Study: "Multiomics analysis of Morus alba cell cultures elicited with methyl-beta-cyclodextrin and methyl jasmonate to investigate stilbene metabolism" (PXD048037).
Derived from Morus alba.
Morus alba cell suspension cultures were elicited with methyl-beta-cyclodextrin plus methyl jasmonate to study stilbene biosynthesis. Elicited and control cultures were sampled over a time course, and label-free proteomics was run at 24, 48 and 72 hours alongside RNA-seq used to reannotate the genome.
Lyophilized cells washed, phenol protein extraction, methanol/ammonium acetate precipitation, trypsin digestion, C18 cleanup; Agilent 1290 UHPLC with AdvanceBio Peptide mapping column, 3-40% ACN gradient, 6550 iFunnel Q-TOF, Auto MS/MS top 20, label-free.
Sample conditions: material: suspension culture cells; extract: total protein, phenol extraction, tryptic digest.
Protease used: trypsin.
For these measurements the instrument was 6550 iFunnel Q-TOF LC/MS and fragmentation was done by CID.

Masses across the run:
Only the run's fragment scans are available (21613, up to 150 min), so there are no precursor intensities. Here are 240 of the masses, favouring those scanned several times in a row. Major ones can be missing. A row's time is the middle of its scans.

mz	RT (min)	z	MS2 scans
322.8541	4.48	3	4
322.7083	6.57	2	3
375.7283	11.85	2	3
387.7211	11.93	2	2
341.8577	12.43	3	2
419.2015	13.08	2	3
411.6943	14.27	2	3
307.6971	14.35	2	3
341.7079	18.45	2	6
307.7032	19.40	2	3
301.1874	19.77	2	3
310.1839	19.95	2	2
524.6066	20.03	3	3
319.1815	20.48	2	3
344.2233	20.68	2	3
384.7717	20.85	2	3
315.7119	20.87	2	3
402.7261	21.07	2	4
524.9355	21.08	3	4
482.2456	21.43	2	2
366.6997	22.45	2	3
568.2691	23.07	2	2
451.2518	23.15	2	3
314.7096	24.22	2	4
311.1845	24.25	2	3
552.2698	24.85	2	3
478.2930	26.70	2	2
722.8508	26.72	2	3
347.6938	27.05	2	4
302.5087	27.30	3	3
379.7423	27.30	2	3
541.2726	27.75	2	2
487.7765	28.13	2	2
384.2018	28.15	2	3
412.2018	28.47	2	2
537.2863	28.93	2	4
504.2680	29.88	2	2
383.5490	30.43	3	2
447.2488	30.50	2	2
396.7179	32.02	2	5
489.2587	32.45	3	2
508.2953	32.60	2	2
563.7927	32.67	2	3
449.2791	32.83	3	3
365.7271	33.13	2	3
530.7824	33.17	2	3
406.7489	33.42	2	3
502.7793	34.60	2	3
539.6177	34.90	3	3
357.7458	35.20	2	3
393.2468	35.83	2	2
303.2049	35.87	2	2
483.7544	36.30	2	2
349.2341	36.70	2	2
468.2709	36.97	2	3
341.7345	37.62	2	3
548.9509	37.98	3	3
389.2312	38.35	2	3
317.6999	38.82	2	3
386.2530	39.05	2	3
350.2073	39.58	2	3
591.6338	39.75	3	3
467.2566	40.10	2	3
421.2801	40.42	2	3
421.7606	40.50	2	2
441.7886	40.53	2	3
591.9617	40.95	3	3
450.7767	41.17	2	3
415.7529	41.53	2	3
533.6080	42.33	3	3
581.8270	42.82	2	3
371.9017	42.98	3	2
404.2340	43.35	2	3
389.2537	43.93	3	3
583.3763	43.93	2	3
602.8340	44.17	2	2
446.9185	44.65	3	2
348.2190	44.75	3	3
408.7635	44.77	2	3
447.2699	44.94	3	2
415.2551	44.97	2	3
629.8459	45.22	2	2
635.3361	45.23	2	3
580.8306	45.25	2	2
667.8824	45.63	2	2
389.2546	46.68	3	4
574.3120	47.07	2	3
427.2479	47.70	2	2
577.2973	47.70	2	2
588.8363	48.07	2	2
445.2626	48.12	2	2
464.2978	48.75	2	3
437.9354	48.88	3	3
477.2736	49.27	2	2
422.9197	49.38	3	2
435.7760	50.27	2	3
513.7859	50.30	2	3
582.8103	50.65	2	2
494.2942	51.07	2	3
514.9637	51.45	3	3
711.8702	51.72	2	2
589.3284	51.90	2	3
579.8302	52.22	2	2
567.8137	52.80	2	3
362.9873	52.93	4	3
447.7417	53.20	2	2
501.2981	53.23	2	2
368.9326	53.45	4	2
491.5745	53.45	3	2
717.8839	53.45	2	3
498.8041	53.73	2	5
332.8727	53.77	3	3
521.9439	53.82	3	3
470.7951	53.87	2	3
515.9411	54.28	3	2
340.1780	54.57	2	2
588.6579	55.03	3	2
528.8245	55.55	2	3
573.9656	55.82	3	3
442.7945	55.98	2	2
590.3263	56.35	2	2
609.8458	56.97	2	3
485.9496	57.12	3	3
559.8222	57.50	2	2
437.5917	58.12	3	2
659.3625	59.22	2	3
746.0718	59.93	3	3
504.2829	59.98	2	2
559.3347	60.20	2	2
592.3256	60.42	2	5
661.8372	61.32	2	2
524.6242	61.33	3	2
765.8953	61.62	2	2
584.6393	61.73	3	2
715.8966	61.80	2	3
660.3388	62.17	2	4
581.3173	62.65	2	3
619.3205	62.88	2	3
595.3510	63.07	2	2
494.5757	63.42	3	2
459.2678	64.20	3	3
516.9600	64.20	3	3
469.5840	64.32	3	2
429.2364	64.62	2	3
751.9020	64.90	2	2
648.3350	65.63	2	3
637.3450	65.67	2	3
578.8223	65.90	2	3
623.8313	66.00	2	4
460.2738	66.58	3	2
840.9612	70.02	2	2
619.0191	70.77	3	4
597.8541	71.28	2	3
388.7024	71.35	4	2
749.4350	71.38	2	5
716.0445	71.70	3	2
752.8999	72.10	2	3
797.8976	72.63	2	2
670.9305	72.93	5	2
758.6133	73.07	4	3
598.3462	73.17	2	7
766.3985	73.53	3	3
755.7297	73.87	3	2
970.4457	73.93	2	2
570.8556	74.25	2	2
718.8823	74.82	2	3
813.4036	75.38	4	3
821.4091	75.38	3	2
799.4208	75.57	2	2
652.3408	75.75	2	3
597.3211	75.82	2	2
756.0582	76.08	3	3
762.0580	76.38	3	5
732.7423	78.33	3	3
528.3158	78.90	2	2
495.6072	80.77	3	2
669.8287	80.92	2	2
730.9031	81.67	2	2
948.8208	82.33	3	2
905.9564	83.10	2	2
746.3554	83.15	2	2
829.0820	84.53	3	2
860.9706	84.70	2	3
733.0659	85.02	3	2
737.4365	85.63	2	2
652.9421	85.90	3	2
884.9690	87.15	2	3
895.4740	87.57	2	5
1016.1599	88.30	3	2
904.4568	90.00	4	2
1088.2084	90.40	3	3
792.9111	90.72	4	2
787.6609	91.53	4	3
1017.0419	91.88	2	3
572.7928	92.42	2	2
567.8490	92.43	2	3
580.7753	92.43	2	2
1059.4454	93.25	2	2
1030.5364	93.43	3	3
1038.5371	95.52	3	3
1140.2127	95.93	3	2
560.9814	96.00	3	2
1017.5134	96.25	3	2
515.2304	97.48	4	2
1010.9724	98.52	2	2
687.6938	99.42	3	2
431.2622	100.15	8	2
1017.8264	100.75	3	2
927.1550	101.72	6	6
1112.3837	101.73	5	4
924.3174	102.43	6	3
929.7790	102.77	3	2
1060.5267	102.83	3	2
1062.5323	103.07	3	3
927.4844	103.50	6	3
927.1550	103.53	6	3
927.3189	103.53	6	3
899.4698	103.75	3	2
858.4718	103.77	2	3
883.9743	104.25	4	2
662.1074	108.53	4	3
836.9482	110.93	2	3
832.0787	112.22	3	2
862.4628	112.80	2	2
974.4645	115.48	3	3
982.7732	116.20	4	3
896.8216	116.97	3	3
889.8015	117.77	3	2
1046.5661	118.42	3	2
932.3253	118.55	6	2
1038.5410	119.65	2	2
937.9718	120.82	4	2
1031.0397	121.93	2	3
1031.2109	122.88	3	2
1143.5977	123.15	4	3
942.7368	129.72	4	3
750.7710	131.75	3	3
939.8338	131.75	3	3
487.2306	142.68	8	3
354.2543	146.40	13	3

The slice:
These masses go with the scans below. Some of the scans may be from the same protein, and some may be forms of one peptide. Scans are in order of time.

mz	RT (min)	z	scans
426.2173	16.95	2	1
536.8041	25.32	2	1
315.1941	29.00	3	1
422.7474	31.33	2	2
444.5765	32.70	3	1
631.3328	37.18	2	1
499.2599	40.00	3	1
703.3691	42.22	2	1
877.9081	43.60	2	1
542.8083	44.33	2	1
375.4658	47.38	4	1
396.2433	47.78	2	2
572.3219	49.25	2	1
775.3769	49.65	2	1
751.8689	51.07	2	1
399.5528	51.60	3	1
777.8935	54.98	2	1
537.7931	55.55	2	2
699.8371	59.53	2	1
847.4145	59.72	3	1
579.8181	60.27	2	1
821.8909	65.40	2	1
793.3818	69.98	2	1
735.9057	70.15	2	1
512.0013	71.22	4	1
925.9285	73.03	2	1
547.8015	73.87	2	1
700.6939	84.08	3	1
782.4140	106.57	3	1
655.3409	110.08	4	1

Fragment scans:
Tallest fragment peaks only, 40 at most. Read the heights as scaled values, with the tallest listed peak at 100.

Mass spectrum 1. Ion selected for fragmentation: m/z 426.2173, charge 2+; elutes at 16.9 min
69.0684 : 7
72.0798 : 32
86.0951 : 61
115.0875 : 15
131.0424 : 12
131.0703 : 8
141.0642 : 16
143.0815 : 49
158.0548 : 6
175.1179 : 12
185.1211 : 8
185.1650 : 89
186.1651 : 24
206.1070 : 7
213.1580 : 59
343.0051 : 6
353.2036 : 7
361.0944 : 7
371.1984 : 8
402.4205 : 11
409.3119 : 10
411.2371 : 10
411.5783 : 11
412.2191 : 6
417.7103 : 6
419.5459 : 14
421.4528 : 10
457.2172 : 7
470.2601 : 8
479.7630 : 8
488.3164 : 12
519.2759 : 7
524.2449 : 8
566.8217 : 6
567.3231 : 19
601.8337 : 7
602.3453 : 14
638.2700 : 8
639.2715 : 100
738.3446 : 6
Leading candidate: LVDEGYR [0.85]; something else [0.15]
Protein: Acid phosphatase 1 (L484_015858, W9QWY6, Morus notabilis)
Labelled peaks: 175.1179: y1, 524.2449: y4, 639.2715: y5, 738.3446: y6, 213.1580: b2, 185.1650: a2, 417.7103: parent-NH3++, 72.0798: immonium V, 86.0951: immonium L/I

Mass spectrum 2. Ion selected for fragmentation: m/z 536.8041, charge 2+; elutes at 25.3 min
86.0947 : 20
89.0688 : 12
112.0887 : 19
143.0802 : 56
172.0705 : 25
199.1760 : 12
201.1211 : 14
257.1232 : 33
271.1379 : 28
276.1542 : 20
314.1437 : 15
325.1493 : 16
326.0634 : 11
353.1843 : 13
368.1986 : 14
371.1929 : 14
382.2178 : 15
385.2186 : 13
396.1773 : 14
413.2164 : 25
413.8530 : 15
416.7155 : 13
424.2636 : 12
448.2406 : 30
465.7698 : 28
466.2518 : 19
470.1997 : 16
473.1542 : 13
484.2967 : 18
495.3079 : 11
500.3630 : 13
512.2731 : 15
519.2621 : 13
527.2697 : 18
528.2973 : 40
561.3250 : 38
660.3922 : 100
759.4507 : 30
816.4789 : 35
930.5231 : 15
Leading candidate: AANGVVIATEK [0.99]
Protein: Proteasome subunit alpha type (L484_009634, W9R4F2, Morus notabilis)
Labelled peaks: 276.1542: y2, 448.2406: y4, 561.3250: y5, 660.3922: y6, 759.4507: y7, 816.4789: y8, 930.5231: y9, 465.7698: y9++, 143.0802: b2, 257.1232: b3, 314.1437: b4, 413.2164: b5, 512.2731: b6, 385.2186: a5, 528.2973: parent-NH3++, 172.0705: internal NG, 271.1379: internal NGV, 86.0947: immonium L/I

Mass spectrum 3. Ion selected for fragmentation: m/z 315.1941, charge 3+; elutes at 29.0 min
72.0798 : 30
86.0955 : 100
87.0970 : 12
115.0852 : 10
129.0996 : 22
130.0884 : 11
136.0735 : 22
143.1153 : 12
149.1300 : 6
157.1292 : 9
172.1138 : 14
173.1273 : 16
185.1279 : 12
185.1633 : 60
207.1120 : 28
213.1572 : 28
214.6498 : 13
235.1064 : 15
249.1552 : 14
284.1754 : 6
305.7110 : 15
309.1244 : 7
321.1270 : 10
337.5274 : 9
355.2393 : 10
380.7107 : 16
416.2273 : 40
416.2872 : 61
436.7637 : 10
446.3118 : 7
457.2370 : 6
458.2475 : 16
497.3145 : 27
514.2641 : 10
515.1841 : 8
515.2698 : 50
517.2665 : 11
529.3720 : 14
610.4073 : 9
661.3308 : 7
Leading candidate: AYVLPRPK [0.90]
Protein: 60S ribosomal protein L4 (L484_003849, W9S2S7, Morus notabilis)
Labelled peaks: 497.3145: y4, 610.4073: y5, 305.7110: y5++, 355.2393: y6++, 436.7637: y7++, 235.1064: b2, 130.0884: y1-NH3, 207.1120: a2, 72.0798: immonium V, 86.0955: immonium L/I, 136.0735: immonium Y

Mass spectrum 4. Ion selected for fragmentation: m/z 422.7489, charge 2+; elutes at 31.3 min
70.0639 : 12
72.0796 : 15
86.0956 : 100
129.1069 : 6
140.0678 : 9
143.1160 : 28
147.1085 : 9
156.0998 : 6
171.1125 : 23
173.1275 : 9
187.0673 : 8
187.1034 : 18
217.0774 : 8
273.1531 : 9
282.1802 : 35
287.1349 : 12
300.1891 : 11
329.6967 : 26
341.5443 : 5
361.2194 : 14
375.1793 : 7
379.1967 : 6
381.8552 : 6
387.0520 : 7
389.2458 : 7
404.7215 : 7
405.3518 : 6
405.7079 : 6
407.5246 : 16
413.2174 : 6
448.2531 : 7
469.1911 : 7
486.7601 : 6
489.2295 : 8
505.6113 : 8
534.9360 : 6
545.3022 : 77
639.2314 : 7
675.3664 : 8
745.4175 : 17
Leading candidate: VSIPSSVR [0.90]
Protein: GBF-interacting protein 1 N-terminal domain-containing protein (L484_004857, W9QMQ8, Morus notabilis)
Labelled peaks: 361.2194: y3, 448.2531: y4, 545.3022: y5, 273.1531: y5++, 329.6967: y6++, 745.4175: y7, 300.1891: b3, 282.1802: b3-H2O, 70.0639: immonium P, 72.0796: immonium V, 86.0956: immonium L/I

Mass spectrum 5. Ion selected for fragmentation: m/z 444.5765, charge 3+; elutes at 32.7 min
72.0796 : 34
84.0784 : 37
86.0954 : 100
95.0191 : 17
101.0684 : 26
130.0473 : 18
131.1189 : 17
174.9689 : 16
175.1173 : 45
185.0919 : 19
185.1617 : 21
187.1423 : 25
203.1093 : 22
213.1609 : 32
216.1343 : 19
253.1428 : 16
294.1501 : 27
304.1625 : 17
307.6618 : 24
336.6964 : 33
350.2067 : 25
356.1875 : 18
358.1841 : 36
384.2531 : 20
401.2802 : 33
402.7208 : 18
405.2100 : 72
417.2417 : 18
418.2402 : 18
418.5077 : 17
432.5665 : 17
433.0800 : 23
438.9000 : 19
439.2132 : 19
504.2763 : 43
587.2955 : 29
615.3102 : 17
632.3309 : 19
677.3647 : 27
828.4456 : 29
Leading candidate: SKEIELQVTER [0.99]
Protein: Chaperone protein ClpC (L484_005193, W9RJJ7, Morus notabilis)
Labelled peaks: 175.1173: y1, 304.1625: y2, 405.2100: y3, 203.1093: y3++, 504.2763: y4, 632.3309: y5, 216.1343: b2, 587.2955: b5, 294.1501: b5++, 828.4456: b7, 615.3102: y5-NH3, 307.6618: y5-H2O++, 438.9000: parent-NH3+++, 72.0796: immonium V, 86.0954: immonium L/I

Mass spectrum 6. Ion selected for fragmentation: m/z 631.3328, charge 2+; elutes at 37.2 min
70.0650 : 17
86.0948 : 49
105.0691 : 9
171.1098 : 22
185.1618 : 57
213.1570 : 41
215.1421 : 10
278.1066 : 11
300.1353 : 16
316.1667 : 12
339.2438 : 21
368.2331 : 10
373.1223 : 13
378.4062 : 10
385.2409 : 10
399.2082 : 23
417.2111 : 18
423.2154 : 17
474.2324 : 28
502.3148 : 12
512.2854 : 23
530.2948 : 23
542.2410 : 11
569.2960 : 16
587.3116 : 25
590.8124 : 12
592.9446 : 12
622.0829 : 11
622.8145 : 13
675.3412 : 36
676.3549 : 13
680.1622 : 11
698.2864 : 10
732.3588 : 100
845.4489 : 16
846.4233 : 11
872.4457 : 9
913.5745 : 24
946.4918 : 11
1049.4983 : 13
Leading candidate: IVCTIGPSTNTR [0.99]
Protein: Pyruvate kinase (L484_023313, W9RWF7, Morus notabilis)
Labelled peaks: 675.3412: y6, 732.3588: y7, 845.4489: y8, 946.4918: y9, 1049.4983: y10, 213.1570: b2, 316.1667: b3, 417.2111: b4, 530.2948: b5, 587.3116: b6, 872.4457: b9, 474.2324: y4-NH3, 399.2082: b4-H2O, 512.2854: b5-H2O, 185.1618: a2, 622.8145: parent-NH3++, 171.1098: internal IG, 70.0650: immonium P, 86.0948: immonium L/I

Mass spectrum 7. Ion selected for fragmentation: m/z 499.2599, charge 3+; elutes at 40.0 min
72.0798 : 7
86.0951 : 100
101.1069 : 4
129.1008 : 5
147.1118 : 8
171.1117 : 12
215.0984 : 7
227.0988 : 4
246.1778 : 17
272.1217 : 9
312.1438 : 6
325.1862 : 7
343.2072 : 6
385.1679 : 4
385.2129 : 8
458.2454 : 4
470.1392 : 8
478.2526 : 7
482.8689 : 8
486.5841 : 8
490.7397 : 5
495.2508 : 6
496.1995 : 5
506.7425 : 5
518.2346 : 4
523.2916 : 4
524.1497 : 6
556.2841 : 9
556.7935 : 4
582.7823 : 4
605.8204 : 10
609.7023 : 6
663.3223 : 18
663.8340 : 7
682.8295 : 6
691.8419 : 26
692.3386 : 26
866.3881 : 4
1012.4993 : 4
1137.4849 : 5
Leading candidate: LGDVVSVHQCPDVK [0.99]
Protein: Cell division cycle protein 48-like protein (L484_024355, W9RWY6, Morus notabilis)
Labelled peaks: 147.1118: y1, 246.1778: y2, 1012.4993: y9, 506.7425: y9++, 556.2841: y10++, 605.8204: y11++, 663.3223: y12++, 691.8419: y13++, 171.1117: b2, 385.2129: b4, 129.1008: y1-H2O, 682.8295: y13-H2O++, 272.1217: internal GDV, 72.0798: immonium V, 86.0951: immonium L/I, 101.1069: immonium K, 692.3386: y13++ 13C

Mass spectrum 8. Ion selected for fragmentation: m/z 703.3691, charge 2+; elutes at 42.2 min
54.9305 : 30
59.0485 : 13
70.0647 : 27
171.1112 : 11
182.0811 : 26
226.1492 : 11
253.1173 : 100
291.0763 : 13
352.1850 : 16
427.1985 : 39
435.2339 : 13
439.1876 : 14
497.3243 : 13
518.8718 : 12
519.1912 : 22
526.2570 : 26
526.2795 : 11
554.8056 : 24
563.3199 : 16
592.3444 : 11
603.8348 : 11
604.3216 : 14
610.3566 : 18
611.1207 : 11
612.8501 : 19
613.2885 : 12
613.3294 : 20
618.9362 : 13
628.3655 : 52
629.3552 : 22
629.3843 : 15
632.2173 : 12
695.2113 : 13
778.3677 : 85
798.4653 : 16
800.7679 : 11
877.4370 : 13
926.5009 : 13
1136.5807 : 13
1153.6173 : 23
Leading candidate: EKLASVPSGGGAVAY [0.99]
Protein: 60S acidic ribosomal protein P2B (L484_009000, W9QTA2, Morus notabilis)
Labelled peaks: 182.0811: y1, 253.1173: y2, 352.1850: y3, 778.3677: y9, 877.4370: y10, 628.3655: b6, 435.2339: b9++, 926.5009: b10, 1153.6173: b13, 610.3566: b6-H2O, 1136.5807: b13-NH3, 603.8348: b14-H2O++, 604.3216: b14-NH3++, 171.1112: internal AV, 70.0647: immonium P

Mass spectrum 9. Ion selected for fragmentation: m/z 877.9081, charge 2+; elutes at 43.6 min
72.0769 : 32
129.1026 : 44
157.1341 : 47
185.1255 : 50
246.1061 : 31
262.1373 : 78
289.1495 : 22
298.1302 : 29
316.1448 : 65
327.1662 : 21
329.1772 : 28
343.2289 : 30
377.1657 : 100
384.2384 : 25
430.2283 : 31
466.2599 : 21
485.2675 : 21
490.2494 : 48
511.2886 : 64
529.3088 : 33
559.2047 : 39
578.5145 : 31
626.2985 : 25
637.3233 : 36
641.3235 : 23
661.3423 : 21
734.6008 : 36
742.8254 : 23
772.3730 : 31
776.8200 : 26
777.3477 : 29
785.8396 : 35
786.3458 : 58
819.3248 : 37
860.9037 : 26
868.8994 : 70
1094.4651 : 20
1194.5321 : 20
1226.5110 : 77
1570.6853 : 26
Leading candidate: LASGTVDQSDGSFLDDK [0.99]
Protein: Ferredoxin (L484_022337, W9QRL1, Morus notabilis)
Labelled peaks: 262.1373: y2, 377.1657: y3, 490.2494: y4, 637.3233: y5, 1226.5110: y11, 1570.6853: y15, 785.8396: y15++, 185.1255: b2, 329.1772: b4, 430.2283: b5, 772.3730: b8, 129.1026: y1-H2O, 1094.4651: y10-NH3, 777.3477: y15-NH3++, 511.2886: b6-H2O, 157.1341: a2, 868.8994: parent-H2O++, 246.1061: internal SGT, 786.3458: y15++ 13C

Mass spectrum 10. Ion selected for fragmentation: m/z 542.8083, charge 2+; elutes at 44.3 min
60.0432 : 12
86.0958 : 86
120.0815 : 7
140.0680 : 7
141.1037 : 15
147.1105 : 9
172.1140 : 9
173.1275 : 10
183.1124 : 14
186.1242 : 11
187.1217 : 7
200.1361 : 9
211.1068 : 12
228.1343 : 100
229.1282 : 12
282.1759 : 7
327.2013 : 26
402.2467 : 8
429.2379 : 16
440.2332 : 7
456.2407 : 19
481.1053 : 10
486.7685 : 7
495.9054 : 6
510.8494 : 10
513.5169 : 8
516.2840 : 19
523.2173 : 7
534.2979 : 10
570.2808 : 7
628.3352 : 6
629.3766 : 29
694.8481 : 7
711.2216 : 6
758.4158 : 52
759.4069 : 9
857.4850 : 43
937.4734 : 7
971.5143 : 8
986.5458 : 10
Leading candidate: INVEINNIR [0.99]
Protein: Acid phosphatase 1 (L484_015858, W9QWY6, Morus notabilis)
Labelled peaks: 402.2467: y3, 516.2840: y4, 629.3766: y5, 758.4158: y6, 857.4850: y7, 429.2379: y7++, 971.5143: y8, 228.1343: b2, 327.2013: b3, 456.2407: b4, 211.1068: b2-NH3, 200.1361: a2, 534.2979: parent-NH3++, 86.0958: immonium L/I

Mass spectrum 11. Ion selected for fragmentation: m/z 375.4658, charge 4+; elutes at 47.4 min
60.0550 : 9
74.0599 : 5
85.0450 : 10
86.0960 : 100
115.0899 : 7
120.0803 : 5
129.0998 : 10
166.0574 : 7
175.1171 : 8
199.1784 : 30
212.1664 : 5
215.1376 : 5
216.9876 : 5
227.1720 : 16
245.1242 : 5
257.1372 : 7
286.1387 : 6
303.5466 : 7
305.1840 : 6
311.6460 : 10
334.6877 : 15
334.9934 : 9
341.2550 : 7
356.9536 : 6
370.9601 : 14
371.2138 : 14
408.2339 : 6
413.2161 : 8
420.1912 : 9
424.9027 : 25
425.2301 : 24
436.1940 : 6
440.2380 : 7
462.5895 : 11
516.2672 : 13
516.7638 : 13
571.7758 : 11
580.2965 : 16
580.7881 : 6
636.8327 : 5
Leading candidate: LLLQDTFHEVKR [0.99]
Protein: GBF-interacting protein 1 N-terminal domain-containing protein (L484_004857, W9QMQ8, Morus notabilis)
Labelled peaks: 175.1171: y1, 408.2339: y6++, 516.2672: y8++, 580.2965: y9++, 636.8327: y10++, 424.9027: y10+++, 462.5895: y11+++, 227.1720: b2, 571.7758: y9-NH3++, 199.1784: a2, 370.9601: parent-H2O++++, 371.2138: parent-NH3++++, 74.0599: immonium T, 86.0960: immonium L/I, 120.0803: immonium F, 516.7638: y8++ 13C

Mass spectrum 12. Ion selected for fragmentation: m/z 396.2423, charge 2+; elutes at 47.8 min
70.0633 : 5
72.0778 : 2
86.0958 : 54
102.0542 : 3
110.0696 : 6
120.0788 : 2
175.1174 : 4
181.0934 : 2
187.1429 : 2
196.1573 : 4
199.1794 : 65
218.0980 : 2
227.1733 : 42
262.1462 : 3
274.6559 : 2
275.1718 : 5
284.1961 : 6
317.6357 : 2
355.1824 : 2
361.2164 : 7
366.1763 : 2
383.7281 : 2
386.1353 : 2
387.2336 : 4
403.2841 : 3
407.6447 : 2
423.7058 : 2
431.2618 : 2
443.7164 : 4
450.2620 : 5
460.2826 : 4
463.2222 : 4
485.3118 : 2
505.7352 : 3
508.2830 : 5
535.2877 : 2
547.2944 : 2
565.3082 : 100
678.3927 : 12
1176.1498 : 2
Leading candidate: LLGFVSR [0.99]
Protein: Inosine-5'-monophosphate dehydrogenase (L484_019247, W9RD41, Morus notabilis)
Labelled peaks: 175.1174: y1, 262.1462: y2, 361.2164: y3, 508.2830: y4, 565.3082: y5, 678.3927: y6, 227.1733: b2, 284.1961: b3, 431.2618: b4, 547.2944: y5-H2O, 199.1794: a2, 387.2336: parent-H2O++, 86.0958: immonium L/I, 120.0788: immonium F

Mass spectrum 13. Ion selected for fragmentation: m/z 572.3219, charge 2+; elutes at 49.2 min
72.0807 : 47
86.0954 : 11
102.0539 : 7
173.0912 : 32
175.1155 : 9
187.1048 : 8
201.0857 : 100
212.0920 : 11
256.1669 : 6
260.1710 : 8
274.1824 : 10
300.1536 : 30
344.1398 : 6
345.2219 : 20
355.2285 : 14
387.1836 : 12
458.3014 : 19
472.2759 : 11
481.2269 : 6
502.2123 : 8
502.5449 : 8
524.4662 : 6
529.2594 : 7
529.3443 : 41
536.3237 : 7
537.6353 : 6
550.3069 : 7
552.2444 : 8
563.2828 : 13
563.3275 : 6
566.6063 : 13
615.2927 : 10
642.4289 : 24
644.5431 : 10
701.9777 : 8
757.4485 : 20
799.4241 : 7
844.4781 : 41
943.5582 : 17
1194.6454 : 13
Leading candidate: AEVSDIAIAVR [0.99]
Protein: Pyruvate kinase (L484_023313, W9RWF7, Morus notabilis)
Labelled peaks: 175.1155: y1, 274.1824: y2, 345.2219: y3, 458.3014: y4, 529.3443: y5, 642.4289: y6, 757.4485: y7, 844.4781: y8, 943.5582: y9, 472.2759: y9++, 201.0857: b2, 300.1536: b3, 387.1836: b4, 502.2123: b5, 615.2927: b6, 799.4241: b8, 173.0912: a2, 563.3275: parent-H2O++, 187.1048: internal VS, 355.2285: internal AIAV, 72.0807: immonium V, 86.0954: immonium L/I, 102.0539: immonium E

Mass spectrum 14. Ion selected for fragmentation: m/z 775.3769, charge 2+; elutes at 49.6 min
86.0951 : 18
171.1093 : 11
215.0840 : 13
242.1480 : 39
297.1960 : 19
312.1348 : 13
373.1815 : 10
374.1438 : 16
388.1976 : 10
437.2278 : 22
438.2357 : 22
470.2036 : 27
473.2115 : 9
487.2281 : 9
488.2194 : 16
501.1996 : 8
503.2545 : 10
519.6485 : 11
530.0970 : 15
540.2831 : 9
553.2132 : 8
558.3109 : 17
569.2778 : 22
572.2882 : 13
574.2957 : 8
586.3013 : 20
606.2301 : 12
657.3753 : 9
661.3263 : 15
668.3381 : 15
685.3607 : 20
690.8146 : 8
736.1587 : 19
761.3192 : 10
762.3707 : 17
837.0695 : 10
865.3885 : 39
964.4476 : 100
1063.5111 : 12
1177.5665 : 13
Leading candidate: IGAMNVVCTSADAAAR [0.99]
Protein: Aspartate aminotransferase (L484_014455, W9QJN2, Morus notabilis)
Labelled peaks: 503.2545: y5, 574.2957: y6, 661.3263: y7, 762.3707: y8, 865.3885: y9, 964.4476: y10, 1063.5111: y11, 1177.5665: y12, 242.1480: b3, 487.2281: b5, 586.3013: b6, 685.3607: b7, 373.1815: y8-NH3++, 470.2036: b5-NH3, 569.2778: b6-NH3, 668.3381: b7-NH3, 657.3753: a7, 86.0951: immonium L/I

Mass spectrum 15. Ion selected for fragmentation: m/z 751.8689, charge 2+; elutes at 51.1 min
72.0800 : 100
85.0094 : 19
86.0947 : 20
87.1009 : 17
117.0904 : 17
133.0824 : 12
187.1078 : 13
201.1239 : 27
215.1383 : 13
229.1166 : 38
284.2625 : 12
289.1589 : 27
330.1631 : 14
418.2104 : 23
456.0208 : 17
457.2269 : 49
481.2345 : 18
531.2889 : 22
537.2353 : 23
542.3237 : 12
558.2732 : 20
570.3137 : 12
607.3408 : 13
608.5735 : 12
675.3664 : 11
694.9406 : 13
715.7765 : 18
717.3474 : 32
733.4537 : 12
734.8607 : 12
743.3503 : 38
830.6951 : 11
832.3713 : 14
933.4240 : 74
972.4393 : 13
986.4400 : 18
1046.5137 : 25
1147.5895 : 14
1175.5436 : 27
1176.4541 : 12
Leading candidate: IDVELTDGELENR [0.99]
Protein: dihydroxy-acid dehydratase (L484_017928, W9R9B5, Morus notabilis)
Labelled peaks: 289.1589: y2, 418.2104: y3, 531.2889: y4, 717.3474: y6, 832.3713: y7, 933.4240: y8, 1046.5137: y9, 1175.5436: y10, 229.1166: b2, 457.2269: b4, 570.3137: b5, 972.4393: b9, 201.1239: a2, 743.3503: parent-NH3++, 215.1383: internal LT, 330.1631: internal LTD, 72.0800: immonium V, 86.0947: immonium L/I

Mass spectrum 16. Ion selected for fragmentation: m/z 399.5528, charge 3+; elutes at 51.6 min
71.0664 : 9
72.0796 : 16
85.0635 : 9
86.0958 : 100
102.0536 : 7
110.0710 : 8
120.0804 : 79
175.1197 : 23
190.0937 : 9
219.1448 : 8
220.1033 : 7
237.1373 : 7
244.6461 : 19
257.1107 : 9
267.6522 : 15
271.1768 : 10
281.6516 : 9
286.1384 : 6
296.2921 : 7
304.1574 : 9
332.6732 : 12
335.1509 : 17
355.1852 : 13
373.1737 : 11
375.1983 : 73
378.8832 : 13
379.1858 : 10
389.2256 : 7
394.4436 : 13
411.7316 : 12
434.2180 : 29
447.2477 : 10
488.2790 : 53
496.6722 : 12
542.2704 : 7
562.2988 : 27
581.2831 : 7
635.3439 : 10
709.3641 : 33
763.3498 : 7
Leading candidate: VHVPEFLAER [0.99]
Protein: aspartate--tRNA ligase (L484_014913, W9R9R3, Morus notabilis)
Labelled peaks: 175.1197: y1, 304.1574: y2, 375.1983: y3, 488.2790: y4, 244.6461: y4++, 635.3439: y5, 237.1373: b2, 562.2988: b5, 281.6516: b5++, 709.3641: b6, 355.1852: b6++, 411.7316: b7++, 447.2477: b8++, 72.0796: immonium V, 86.0958: immonium L/I, 102.0536: immonium E, 110.0710: immonium H, 120.0804: immonium F

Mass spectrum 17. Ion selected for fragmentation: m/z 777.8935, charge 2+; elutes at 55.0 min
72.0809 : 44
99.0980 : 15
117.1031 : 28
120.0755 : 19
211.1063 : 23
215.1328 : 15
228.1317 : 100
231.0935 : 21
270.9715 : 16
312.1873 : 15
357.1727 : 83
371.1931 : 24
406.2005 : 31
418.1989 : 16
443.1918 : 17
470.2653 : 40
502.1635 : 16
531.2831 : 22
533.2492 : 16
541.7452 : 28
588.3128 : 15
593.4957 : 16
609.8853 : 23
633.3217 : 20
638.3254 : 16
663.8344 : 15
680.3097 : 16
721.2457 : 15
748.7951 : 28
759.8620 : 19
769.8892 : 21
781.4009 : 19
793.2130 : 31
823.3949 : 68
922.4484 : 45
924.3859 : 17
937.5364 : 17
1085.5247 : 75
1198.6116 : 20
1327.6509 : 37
Leading candidate: VQELYVYEINER [0.99]
Protein: allene-oxide cyclase (L484_008669, W9SBB1, Morus notabilis)
Labelled peaks: 418.1989: y3, 531.2831: y4, 823.3949: y6, 922.4484: y7, 1085.5247: y8, 1198.6116: y9, 1327.6509: y10, 228.1317: b2, 357.1727: b3, 470.2653: b4, 633.3217: b5, 211.1063: b2-NH3, 371.1931: internal QEL, 72.0809: immonium V

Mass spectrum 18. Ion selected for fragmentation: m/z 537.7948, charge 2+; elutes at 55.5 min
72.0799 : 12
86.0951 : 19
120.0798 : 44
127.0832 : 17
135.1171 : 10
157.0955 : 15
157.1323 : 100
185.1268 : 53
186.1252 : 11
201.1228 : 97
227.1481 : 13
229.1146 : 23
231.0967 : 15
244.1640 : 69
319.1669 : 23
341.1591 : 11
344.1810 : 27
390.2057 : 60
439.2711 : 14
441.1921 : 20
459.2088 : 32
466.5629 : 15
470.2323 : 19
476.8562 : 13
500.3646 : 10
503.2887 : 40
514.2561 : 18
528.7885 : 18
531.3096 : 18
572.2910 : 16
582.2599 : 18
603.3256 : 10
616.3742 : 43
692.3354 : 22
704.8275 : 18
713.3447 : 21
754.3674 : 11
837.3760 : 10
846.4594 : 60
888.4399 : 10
Leading candidate: DITELIASGR [0.99]
Protein: 60S acidic ribosomal protein P2B (L484_009000, W9QTA2, Morus notabilis)
Labelled peaks: 319.1669: y3, 390.2057: y4, 503.2887: y5, 616.3742: y6, 846.4594: y8, 229.1146: b2, 459.2088: b4, 572.2910: b5, 441.1921: b4-H2O, 201.1228: a2, 528.7885: parent-H2O++, 157.1323: internal IA-CO, 185.1268: internal IA, 231.0967: internal TE, 344.1810: internal ITE, 86.0951: immonium L/I

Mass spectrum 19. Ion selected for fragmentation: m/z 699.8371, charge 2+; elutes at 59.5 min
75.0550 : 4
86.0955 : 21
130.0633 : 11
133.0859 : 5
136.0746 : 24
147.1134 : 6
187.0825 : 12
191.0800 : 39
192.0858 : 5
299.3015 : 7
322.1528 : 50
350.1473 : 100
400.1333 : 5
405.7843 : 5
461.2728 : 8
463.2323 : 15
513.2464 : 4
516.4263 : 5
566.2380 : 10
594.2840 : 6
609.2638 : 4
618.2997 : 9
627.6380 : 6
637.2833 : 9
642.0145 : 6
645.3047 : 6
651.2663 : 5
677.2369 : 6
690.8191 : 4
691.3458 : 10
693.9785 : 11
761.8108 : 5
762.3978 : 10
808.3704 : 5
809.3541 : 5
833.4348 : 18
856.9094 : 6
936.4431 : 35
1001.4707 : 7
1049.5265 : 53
Leading candidate: YWLCAATENSIK [0.99]
Protein: RACK1-like protein (A0A192GQJ1, Morus notabilis)
Labelled peaks: 147.1134: y1, 461.2728: y4, 762.3978: y7, 833.4348: y8, 936.4431: y9, 1049.5265: y10, 618.2997: y11++, 350.1473: b2, 463.2323: b3, 566.2380: b4, 637.2833: b5, 809.3541: b7, 322.1528: a2, 86.0955: immonium L/I, 136.0746: immonium Y

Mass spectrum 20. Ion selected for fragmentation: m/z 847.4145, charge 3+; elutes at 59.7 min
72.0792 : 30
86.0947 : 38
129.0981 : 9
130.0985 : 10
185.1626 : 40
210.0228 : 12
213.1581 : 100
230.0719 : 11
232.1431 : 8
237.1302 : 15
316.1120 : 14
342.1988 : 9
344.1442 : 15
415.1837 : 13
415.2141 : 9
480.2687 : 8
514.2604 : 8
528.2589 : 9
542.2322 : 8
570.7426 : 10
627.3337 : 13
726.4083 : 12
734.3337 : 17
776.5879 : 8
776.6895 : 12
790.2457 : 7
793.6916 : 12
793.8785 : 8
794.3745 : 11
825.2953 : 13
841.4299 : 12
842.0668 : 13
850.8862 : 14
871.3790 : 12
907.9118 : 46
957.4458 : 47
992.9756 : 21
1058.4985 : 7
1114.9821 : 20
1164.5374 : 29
Leading candidate: LVVDEAVNDDNSVVSLHPETMEK [0.90]
Protein: Cell division cycle protein 48-like protein (L484_024355, W9RWY6, Morus notabilis)
Labelled peaks: 734.3337: y6, 850.8862: y15++, 907.9118: y16++, 957.4458: y17++, 992.9756: y18++, 1114.9821: y20++, 1164.5374: y21++, 776.6895: y21+++, 213.1581: b2, 627.3337: b6, 726.4083: b7, 1058.4985: b20-H2O++, 185.1626: a2, 316.1120: internal DEA, 344.1442: internal VDE, 415.1837: internal VDEA, 72.0792: immonium V, 86.0947: immonium L/I

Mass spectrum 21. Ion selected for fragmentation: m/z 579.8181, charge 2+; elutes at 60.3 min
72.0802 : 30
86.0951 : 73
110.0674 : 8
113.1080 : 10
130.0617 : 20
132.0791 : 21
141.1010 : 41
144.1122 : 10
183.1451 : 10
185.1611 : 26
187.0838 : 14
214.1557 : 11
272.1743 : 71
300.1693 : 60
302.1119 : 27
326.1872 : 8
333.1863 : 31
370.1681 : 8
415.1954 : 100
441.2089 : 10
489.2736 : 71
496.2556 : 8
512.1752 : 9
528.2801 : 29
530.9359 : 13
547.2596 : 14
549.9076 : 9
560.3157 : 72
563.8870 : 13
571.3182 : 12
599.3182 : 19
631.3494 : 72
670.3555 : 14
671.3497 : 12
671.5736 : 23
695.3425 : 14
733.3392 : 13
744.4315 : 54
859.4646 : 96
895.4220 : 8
Leading candidate: LWDLAAGVSAR [0.99]
Protein: RACK1-like protein (A0A192GQJ1, Morus notabilis)
Labelled peaks: 333.1863: y3, 489.2736: y5, 560.3157: y6, 631.3494: y7, 744.4315: y8, 859.4646: y9, 300.1693: b2, 415.1954: b3, 528.2801: b4, 599.3182: b5, 670.3555: b6, 272.1743: a2, 571.3182: a5, 302.1119: internal WD, 72.0802: immonium V, 86.0951: immonium L/I

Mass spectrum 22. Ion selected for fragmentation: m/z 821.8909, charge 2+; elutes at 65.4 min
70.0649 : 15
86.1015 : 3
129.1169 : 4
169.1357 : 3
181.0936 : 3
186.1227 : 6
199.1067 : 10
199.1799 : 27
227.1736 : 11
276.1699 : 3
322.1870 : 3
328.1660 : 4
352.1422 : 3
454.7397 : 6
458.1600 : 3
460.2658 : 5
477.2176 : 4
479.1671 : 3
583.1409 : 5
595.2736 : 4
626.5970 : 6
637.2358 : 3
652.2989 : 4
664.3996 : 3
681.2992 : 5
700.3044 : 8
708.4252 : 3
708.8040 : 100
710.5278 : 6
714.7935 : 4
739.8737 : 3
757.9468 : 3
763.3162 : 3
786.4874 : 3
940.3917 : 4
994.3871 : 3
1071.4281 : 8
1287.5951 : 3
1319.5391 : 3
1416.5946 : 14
Leading candidate: IIPTFMC[Carbamidomethyl]QGGDFTR [0.99]
Protein: Peptidyl-prolyl cis-trans isomerase (L484_024532, W9RQR8, Morus notabilis)
Labelled peaks: 276.1699: y2, 595.2736: y5, 652.2989: y6, 940.3917: y8, 1071.4281: y9, 1319.5391: y11, 1416.5946: y12, 708.8040: y12++, 227.1736: b2, 199.1799: a2, 199.1067: internal PT, 70.0649: immonium P

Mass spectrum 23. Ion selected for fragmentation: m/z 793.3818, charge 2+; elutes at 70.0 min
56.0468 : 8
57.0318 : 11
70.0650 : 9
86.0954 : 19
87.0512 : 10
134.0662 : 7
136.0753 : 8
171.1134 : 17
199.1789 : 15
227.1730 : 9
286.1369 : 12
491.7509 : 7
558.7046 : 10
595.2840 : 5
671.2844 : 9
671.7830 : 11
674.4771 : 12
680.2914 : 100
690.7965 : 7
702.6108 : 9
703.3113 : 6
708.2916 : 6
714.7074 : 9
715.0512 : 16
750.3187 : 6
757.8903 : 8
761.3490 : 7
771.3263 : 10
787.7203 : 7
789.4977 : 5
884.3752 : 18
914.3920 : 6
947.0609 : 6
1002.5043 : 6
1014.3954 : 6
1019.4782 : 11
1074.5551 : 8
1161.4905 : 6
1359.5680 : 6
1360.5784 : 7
Leading candidate: IIPTFMCQGGDFTR [0.45]; something else [0.55]
Protein: Peptidyl-prolyl cis-trans isomerase (L484_024532, W9RQR8, Morus notabilis), if the peptide is right
Labelled peaks: 595.2840: y5, 1014.3954: y9, 1161.4905: y10, 1359.5680: y12, 680.2914: y12++, 227.1730: b2, 671.2844: y12-H2O++, 671.7830: y12-NH3++, 199.1789: a2, 70.0650: immonium P, 86.0954: immonium L/I, 1360.5784: y12 13C

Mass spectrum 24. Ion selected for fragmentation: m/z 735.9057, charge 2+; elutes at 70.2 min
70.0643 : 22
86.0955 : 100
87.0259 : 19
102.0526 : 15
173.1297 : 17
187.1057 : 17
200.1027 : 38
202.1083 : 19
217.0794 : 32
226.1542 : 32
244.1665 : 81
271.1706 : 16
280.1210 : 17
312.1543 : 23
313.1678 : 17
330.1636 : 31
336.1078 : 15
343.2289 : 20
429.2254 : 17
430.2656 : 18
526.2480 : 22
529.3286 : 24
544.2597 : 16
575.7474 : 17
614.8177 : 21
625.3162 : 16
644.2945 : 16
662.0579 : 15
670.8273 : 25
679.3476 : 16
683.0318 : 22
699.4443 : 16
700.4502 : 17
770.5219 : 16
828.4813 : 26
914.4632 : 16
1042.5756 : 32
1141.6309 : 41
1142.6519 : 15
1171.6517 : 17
Leading candidate: ESIVDVEGIVSVPK [0.99]
Protein: aspartate--tRNA ligase (L484_014913, W9R9R3, Morus notabilis)
Labelled peaks: 244.1665: y2, 343.2289: y3, 430.2656: y4, 529.3286: y5, 699.4443: y7, 828.4813: y8, 1042.5756: y10, 1141.6309: y11, 217.0794: b2, 330.1636: b3, 544.2597: b5, 226.1542: y2-H2O, 312.1543: b3-H2O, 526.2480: b5-H2O, 625.3162: b6-H2O, 187.1057: internal VS, 70.0643: immonium P, 86.0955: immonium L/I

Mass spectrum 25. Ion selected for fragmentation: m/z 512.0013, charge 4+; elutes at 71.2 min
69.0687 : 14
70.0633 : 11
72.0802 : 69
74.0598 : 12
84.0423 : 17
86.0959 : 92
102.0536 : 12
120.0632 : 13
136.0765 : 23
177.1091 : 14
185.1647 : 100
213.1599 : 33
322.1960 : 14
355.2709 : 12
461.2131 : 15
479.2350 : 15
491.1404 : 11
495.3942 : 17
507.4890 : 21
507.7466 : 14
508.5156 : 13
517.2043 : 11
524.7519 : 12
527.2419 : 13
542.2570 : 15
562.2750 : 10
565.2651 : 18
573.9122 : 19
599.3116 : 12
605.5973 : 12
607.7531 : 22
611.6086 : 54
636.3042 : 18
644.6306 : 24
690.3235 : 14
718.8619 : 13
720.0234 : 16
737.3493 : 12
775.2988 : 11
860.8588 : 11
Leading candidate: IVIGLYGDDVPQTAENFR plus a potassium ion in place of a proton (+37.956 Da), site not determined [0.40]; something else [0.60]
Protein: Peptidyl-prolyl cis-trans isomerase (L484_017475, W9QW97, Morus notabilis), if the peptide is right
Labelled peaks: 565.2651: y4, 636.3042: y5, 737.3493: y6, 607.7531: y10++, 775.2988: y13++, 213.1599: b2, 185.1647: a2, 507.4890: parent-H2O++++, 527.2419: internal PQTAE, 70.0633: immonium P, 72.0802: immonium V, 74.0598: immonium T, 84.0423: immonium E-H2O, 86.0959: immonium L/I, 102.0536: immonium E, 136.0765: immonium Y

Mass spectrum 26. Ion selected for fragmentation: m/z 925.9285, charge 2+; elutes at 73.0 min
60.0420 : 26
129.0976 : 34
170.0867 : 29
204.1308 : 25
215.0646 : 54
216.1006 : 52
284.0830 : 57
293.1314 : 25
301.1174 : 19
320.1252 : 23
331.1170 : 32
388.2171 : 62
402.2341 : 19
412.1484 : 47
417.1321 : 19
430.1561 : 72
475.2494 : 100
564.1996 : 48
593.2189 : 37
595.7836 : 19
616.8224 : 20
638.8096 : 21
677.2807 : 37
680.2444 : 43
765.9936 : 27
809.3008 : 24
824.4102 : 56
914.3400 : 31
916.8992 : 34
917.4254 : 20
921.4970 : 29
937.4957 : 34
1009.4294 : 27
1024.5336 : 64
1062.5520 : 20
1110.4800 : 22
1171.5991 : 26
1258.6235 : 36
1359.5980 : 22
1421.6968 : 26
Leading candidate: [Acetyl]-GDSQYSFSLTTFSPSGK [0.99]
Protein: Proteasome subunit alpha type (L484_009634, W9R4F2, Morus notabilis)
Labelled peaks: 204.1308: y2, 388.2171: y4, 475.2494: y5, 824.4102: y8, 937.4957: y9, 1024.5336: y10, 1171.5991: y11, 1258.6235: y12, 1421.6968: y13, 215.0646: b2, 430.1561: b4, 593.2189: b5, 680.2444: b6, 914.3400: b8, 284.0830: b3-H2O, 412.1484: b4-H2O, 809.3008: b7-H2O, 1009.4294: b9-H2O, 1110.4800: b10-H2O, 917.4254: parent-NH3++

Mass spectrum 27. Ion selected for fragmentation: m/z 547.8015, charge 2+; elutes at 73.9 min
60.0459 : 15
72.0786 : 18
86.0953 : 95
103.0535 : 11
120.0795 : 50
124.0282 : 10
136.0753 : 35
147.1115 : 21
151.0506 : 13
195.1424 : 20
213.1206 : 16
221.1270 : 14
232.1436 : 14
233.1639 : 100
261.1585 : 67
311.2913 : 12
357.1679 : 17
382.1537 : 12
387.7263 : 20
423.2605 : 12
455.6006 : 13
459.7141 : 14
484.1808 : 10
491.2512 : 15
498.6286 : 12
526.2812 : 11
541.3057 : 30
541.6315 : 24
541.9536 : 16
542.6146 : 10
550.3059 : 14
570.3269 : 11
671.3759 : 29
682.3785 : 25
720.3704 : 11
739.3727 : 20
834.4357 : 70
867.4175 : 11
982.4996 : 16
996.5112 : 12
Leading candidate: LFYTFYLK [0.90]; IFYTFYLK [0.10]
These differ only by I and L, which have the same mass.
Protein: allene-oxide cyclase (L484_008669, W9SBB1, Morus notabilis)
Labelled peaks under the best match: 147.1115: y1, 423.2605: y3, 570.3269: y4, 671.3759: y5, 834.4357: y6, 491.2512: y7++, 261.1585: b2, 233.1639: a2, 86.0953: immonium L/I, 120.0795: immonium F, 136.0753: immonium Y

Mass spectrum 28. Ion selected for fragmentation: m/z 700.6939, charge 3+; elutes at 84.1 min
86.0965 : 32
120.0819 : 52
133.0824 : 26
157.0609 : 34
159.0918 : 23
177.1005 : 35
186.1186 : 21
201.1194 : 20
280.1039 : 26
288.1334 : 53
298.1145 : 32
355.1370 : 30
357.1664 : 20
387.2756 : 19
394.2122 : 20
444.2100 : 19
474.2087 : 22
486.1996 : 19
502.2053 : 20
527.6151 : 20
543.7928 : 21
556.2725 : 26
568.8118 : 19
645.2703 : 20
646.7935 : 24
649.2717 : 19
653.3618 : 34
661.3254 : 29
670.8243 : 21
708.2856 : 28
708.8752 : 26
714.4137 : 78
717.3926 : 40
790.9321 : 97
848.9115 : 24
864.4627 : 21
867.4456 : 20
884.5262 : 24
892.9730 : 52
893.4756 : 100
Leading candidate: EWGFFQAVNHGIPTEVIR [0.90]
Protein: Flavonol synthase/flavanone 3-hydroxylase (L484_023742, W9QQT0, Morus notabilis)
Labelled peaks: 387.2756: y3, 714.4137: y6, 884.5262: y8, 653.3618: y12++, 717.3926: y13++, 790.9321: y14++, 864.4627: y15++, 892.9730: y16++, 708.8752: y13-NH3++, 298.1145: b2-H2O, 355.1370: b3-H2O, 502.2053: b4-H2O, 649.2717: b5-H2O, 288.1334: a2, 86.0965: immonium L/I, 120.0819: immonium F, 159.0918: immonium W, 893.4756: y16++ 13C

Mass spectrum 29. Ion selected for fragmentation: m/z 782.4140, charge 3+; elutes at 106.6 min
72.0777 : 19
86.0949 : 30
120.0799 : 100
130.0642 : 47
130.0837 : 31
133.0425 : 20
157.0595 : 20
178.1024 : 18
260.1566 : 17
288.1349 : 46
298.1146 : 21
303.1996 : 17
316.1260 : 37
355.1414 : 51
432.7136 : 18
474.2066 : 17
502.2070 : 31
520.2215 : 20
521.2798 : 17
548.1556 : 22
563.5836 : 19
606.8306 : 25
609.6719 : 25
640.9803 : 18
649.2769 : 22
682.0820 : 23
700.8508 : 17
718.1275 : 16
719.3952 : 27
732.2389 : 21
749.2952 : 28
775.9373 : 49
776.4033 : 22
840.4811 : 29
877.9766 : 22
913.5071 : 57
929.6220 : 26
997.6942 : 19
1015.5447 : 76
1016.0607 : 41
Leading candidate: EWGFFQLINHGVSSLVVEGVK [0.90]
Protein: Protein SRG1 (L484_015629, W9QY27, Morus notabilis)
Labelled peaks: 303.1996: y3, 719.3952: y14++, 775.9373: y15++, 913.5071: y17++, 1015.5447: y19++, 316.1260: b2, 520.2215: b4, 130.0837: y1-NH3, 298.1146: b2-H2O, 355.1414: b3-H2O, 502.2070: b4-H2O, 649.2769: b5-H2O, 288.1349: a2, 776.4033: parent-H2O+++, 72.0777: immonium V, 86.0949: immonium L/I, 120.0799: immonium F

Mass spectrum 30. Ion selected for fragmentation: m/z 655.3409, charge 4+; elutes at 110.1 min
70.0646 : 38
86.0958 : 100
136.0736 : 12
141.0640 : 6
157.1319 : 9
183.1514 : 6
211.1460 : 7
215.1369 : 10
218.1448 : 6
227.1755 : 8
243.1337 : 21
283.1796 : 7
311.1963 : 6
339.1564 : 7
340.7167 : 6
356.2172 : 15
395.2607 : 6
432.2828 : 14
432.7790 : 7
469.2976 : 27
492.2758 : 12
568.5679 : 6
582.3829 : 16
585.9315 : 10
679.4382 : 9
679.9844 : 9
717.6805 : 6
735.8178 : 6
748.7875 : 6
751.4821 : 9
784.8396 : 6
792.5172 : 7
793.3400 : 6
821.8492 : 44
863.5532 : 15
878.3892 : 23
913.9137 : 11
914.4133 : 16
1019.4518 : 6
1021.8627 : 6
Leading candidate: IELLLPIAIGDYTDFFSSMHHAK [0.99]
Protein: Fumarylacetoacetase (L484_013629, W9QM42, Morus notabilis)
Labelled peaks: 492.2758: y4, 735.8178: y12++, 793.3400: y13++, 821.8492: y14++, 878.3892: y15++, 585.9315: y15+++, 913.9137: y16++, 243.1337: b2, 356.2172: b3, 469.2976: b4, 582.3829: b5, 679.4382: b6, 792.5172: b7, 863.5532: b8, 784.8396: y13-NH3++, 215.1369: a2, 227.1755: internal LL, 70.0646: immonium P, 86.0958: immonium L/I, 136.0736: immonium Y, 914.4133: y16++ 13C

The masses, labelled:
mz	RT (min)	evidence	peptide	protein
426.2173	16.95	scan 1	LVDEGYR	Acid phosphatase 1 (W9QWY6)
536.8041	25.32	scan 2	AANGVVIATEK	Proteasome subunit alpha type (W9R4F2)
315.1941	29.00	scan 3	AYVLPRPK	60S ribosomal protein L4 (W9S2S7)
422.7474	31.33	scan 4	VSIPSSVR	GBF-interacting protein 1 N-terminal domain-containing protein (W9QMQ8)
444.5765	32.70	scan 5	SKEIELQVTER	Chaperone protein ClpC (W9RJJ7)
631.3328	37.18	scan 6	IVCTIGPSTNTR	Pyruvate kinase (W9RWF7)
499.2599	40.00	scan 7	LGDVVSVHQCPDVK	Cell division cycle protein 48-like protein (W9RWY6)
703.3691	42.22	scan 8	EKLASVPSGGGAVAY	60S acidic ribosomal protein P2B (W9QTA2)
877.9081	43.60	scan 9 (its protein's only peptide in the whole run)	LASGTVDQSDGSFLDDK	Ferredoxin (W9QRL1) (rests on one peptide)
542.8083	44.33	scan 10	INVEINNIR	Acid phosphatase 1 (W9QWY6)
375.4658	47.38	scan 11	LLLQDTFHEVKR	GBF-interacting protein 1 N-terminal domain-containing protein (W9QMQ8)
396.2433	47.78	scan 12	LLGFVSR	Inosine-5'-monophosphate dehydrogenase (W9RD41)
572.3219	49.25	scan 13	AEVSDIAIAVR	Pyruvate kinase (W9RWF7)
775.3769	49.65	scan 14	IGAMNVVCTSADAAAR	Aspartate aminotransferase (W9QJN2)
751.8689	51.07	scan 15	IDVELTDGELENR	dihydroxy-acid dehydratase (W9R9B5)
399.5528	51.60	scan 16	VHVPEFLAER	aspartate--tRNA ligase (W9R9R3)
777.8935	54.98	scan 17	VQELYVYEINER	allene-oxide cyclase (W9SBB1)
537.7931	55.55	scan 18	DITELIASGR	60S acidic ribosomal protein P2B (W9QTA2)
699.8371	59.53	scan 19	YWLCAATENSIK	RACK1-like protein (A0A192GQJ1)
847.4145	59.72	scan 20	LVVDEAVNDDNSVVSLHPETMEK	Cell division cycle protein 48-like protein (W9RWY6)
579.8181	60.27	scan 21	LWDLAAGVSAR	RACK1-like protein (A0A192GQJ1)
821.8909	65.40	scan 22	IIPTFMC[Carbamidomethyl]QGGDFTR	Peptidyl-prolyl cis-trans isomerase (W9RQR8)
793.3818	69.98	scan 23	IIPTFMCQGGDFTR (only a guess)	Peptidyl-prolyl cis-trans isomerase (W9RQR8), if the peptide is right
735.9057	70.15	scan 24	ESIVDVEGIVSVPK	aspartate--tRNA ligase (W9R9R3)
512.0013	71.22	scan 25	IVIGLYGDDVPQTAENFR plus a potassium ion in place of a proton (+37.956 Da), site not determined (only a guess)	Peptidyl-prolyl cis-trans isomerase (W9QW97), if the peptide is right
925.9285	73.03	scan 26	[Acetyl]-GDSQYSFSLTTFSPSGK	Proteasome subunit alpha type (W9R4F2)
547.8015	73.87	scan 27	LFYTFYLK	allene-oxide cyclase (W9SBB1)
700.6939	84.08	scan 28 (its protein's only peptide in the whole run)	EWGFFQAVNHGIPTEVIR	Flavonol synthase/flavanone 3-hydroxylase (W9QQT0) (rests on one peptide)
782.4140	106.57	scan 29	EWGFFQLINHGVSSLVVEGVK	Protein SRG1 (W9QY27)
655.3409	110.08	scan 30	IELLLPIAIGDYTDFFSSMHHAK	Fumarylacetoacetase (W9QM42)

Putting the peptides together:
- Scans 1 and 10: 2 peptides of Acid phosphatase 1 (L484_015858, W9QWY6, Morus notabilis). These scans cover residues 49-57 and 219-225 of its 257 residues.
- Scans 2 and 26: 2 peptides of Proteasome subunit alpha type (L484_009634, W9R4F2, Morus notabilis). These scans cover residues 2-18 and 40-50 of its 238 residues.
- Scans 4 and 11: 2 peptides of GBF-interacting protein 1 N-terminal domain-containing protein (L484_004857, W9QMQ8, Morus notabilis). These scans cover residues 8-15 and 51-62 of its 651 residues.
- Scans 6 and 13: 2 peptides of Pyruvate kinase (L484_023313, W9RWF7, Morus notabilis). These scans cover residues 107-118 and 391-401 of its 608 residues.
- Scans 7 and 20: 2 peptides of Cell division cycle protein 48-like protein (L484_024355, W9RWY6, Morus notabilis). These scans cover residues 31-53 and 101-114 of its 791 residues.
- Scans 8 and 18: 2 peptides of 60S acidic ribosomal protein P2B (L484_009000, W9QTA2, Morus notabilis). These scans cover residues 50-74 of its 116 residues.
- Scans 16 and 24: 2 peptides of aspartate--tRNA ligase (L484_014913, W9R9R3, Morus notabilis). These scans cover residues 147-160 and 472-481 of its 541 residues.
- Scans 17 and 27: 2 peptides of allene-oxide cyclase (L484_008669, W9SBB1, Morus notabilis). These scans cover residues 76-87 and 200-207 of its 247 residues.
- Scans 19 and 21: 2 peptides of RACK1-like protein (A0A192GQJ1, Morus notabilis). These scans cover residues 90-100 and 250-261 of its 330 residues.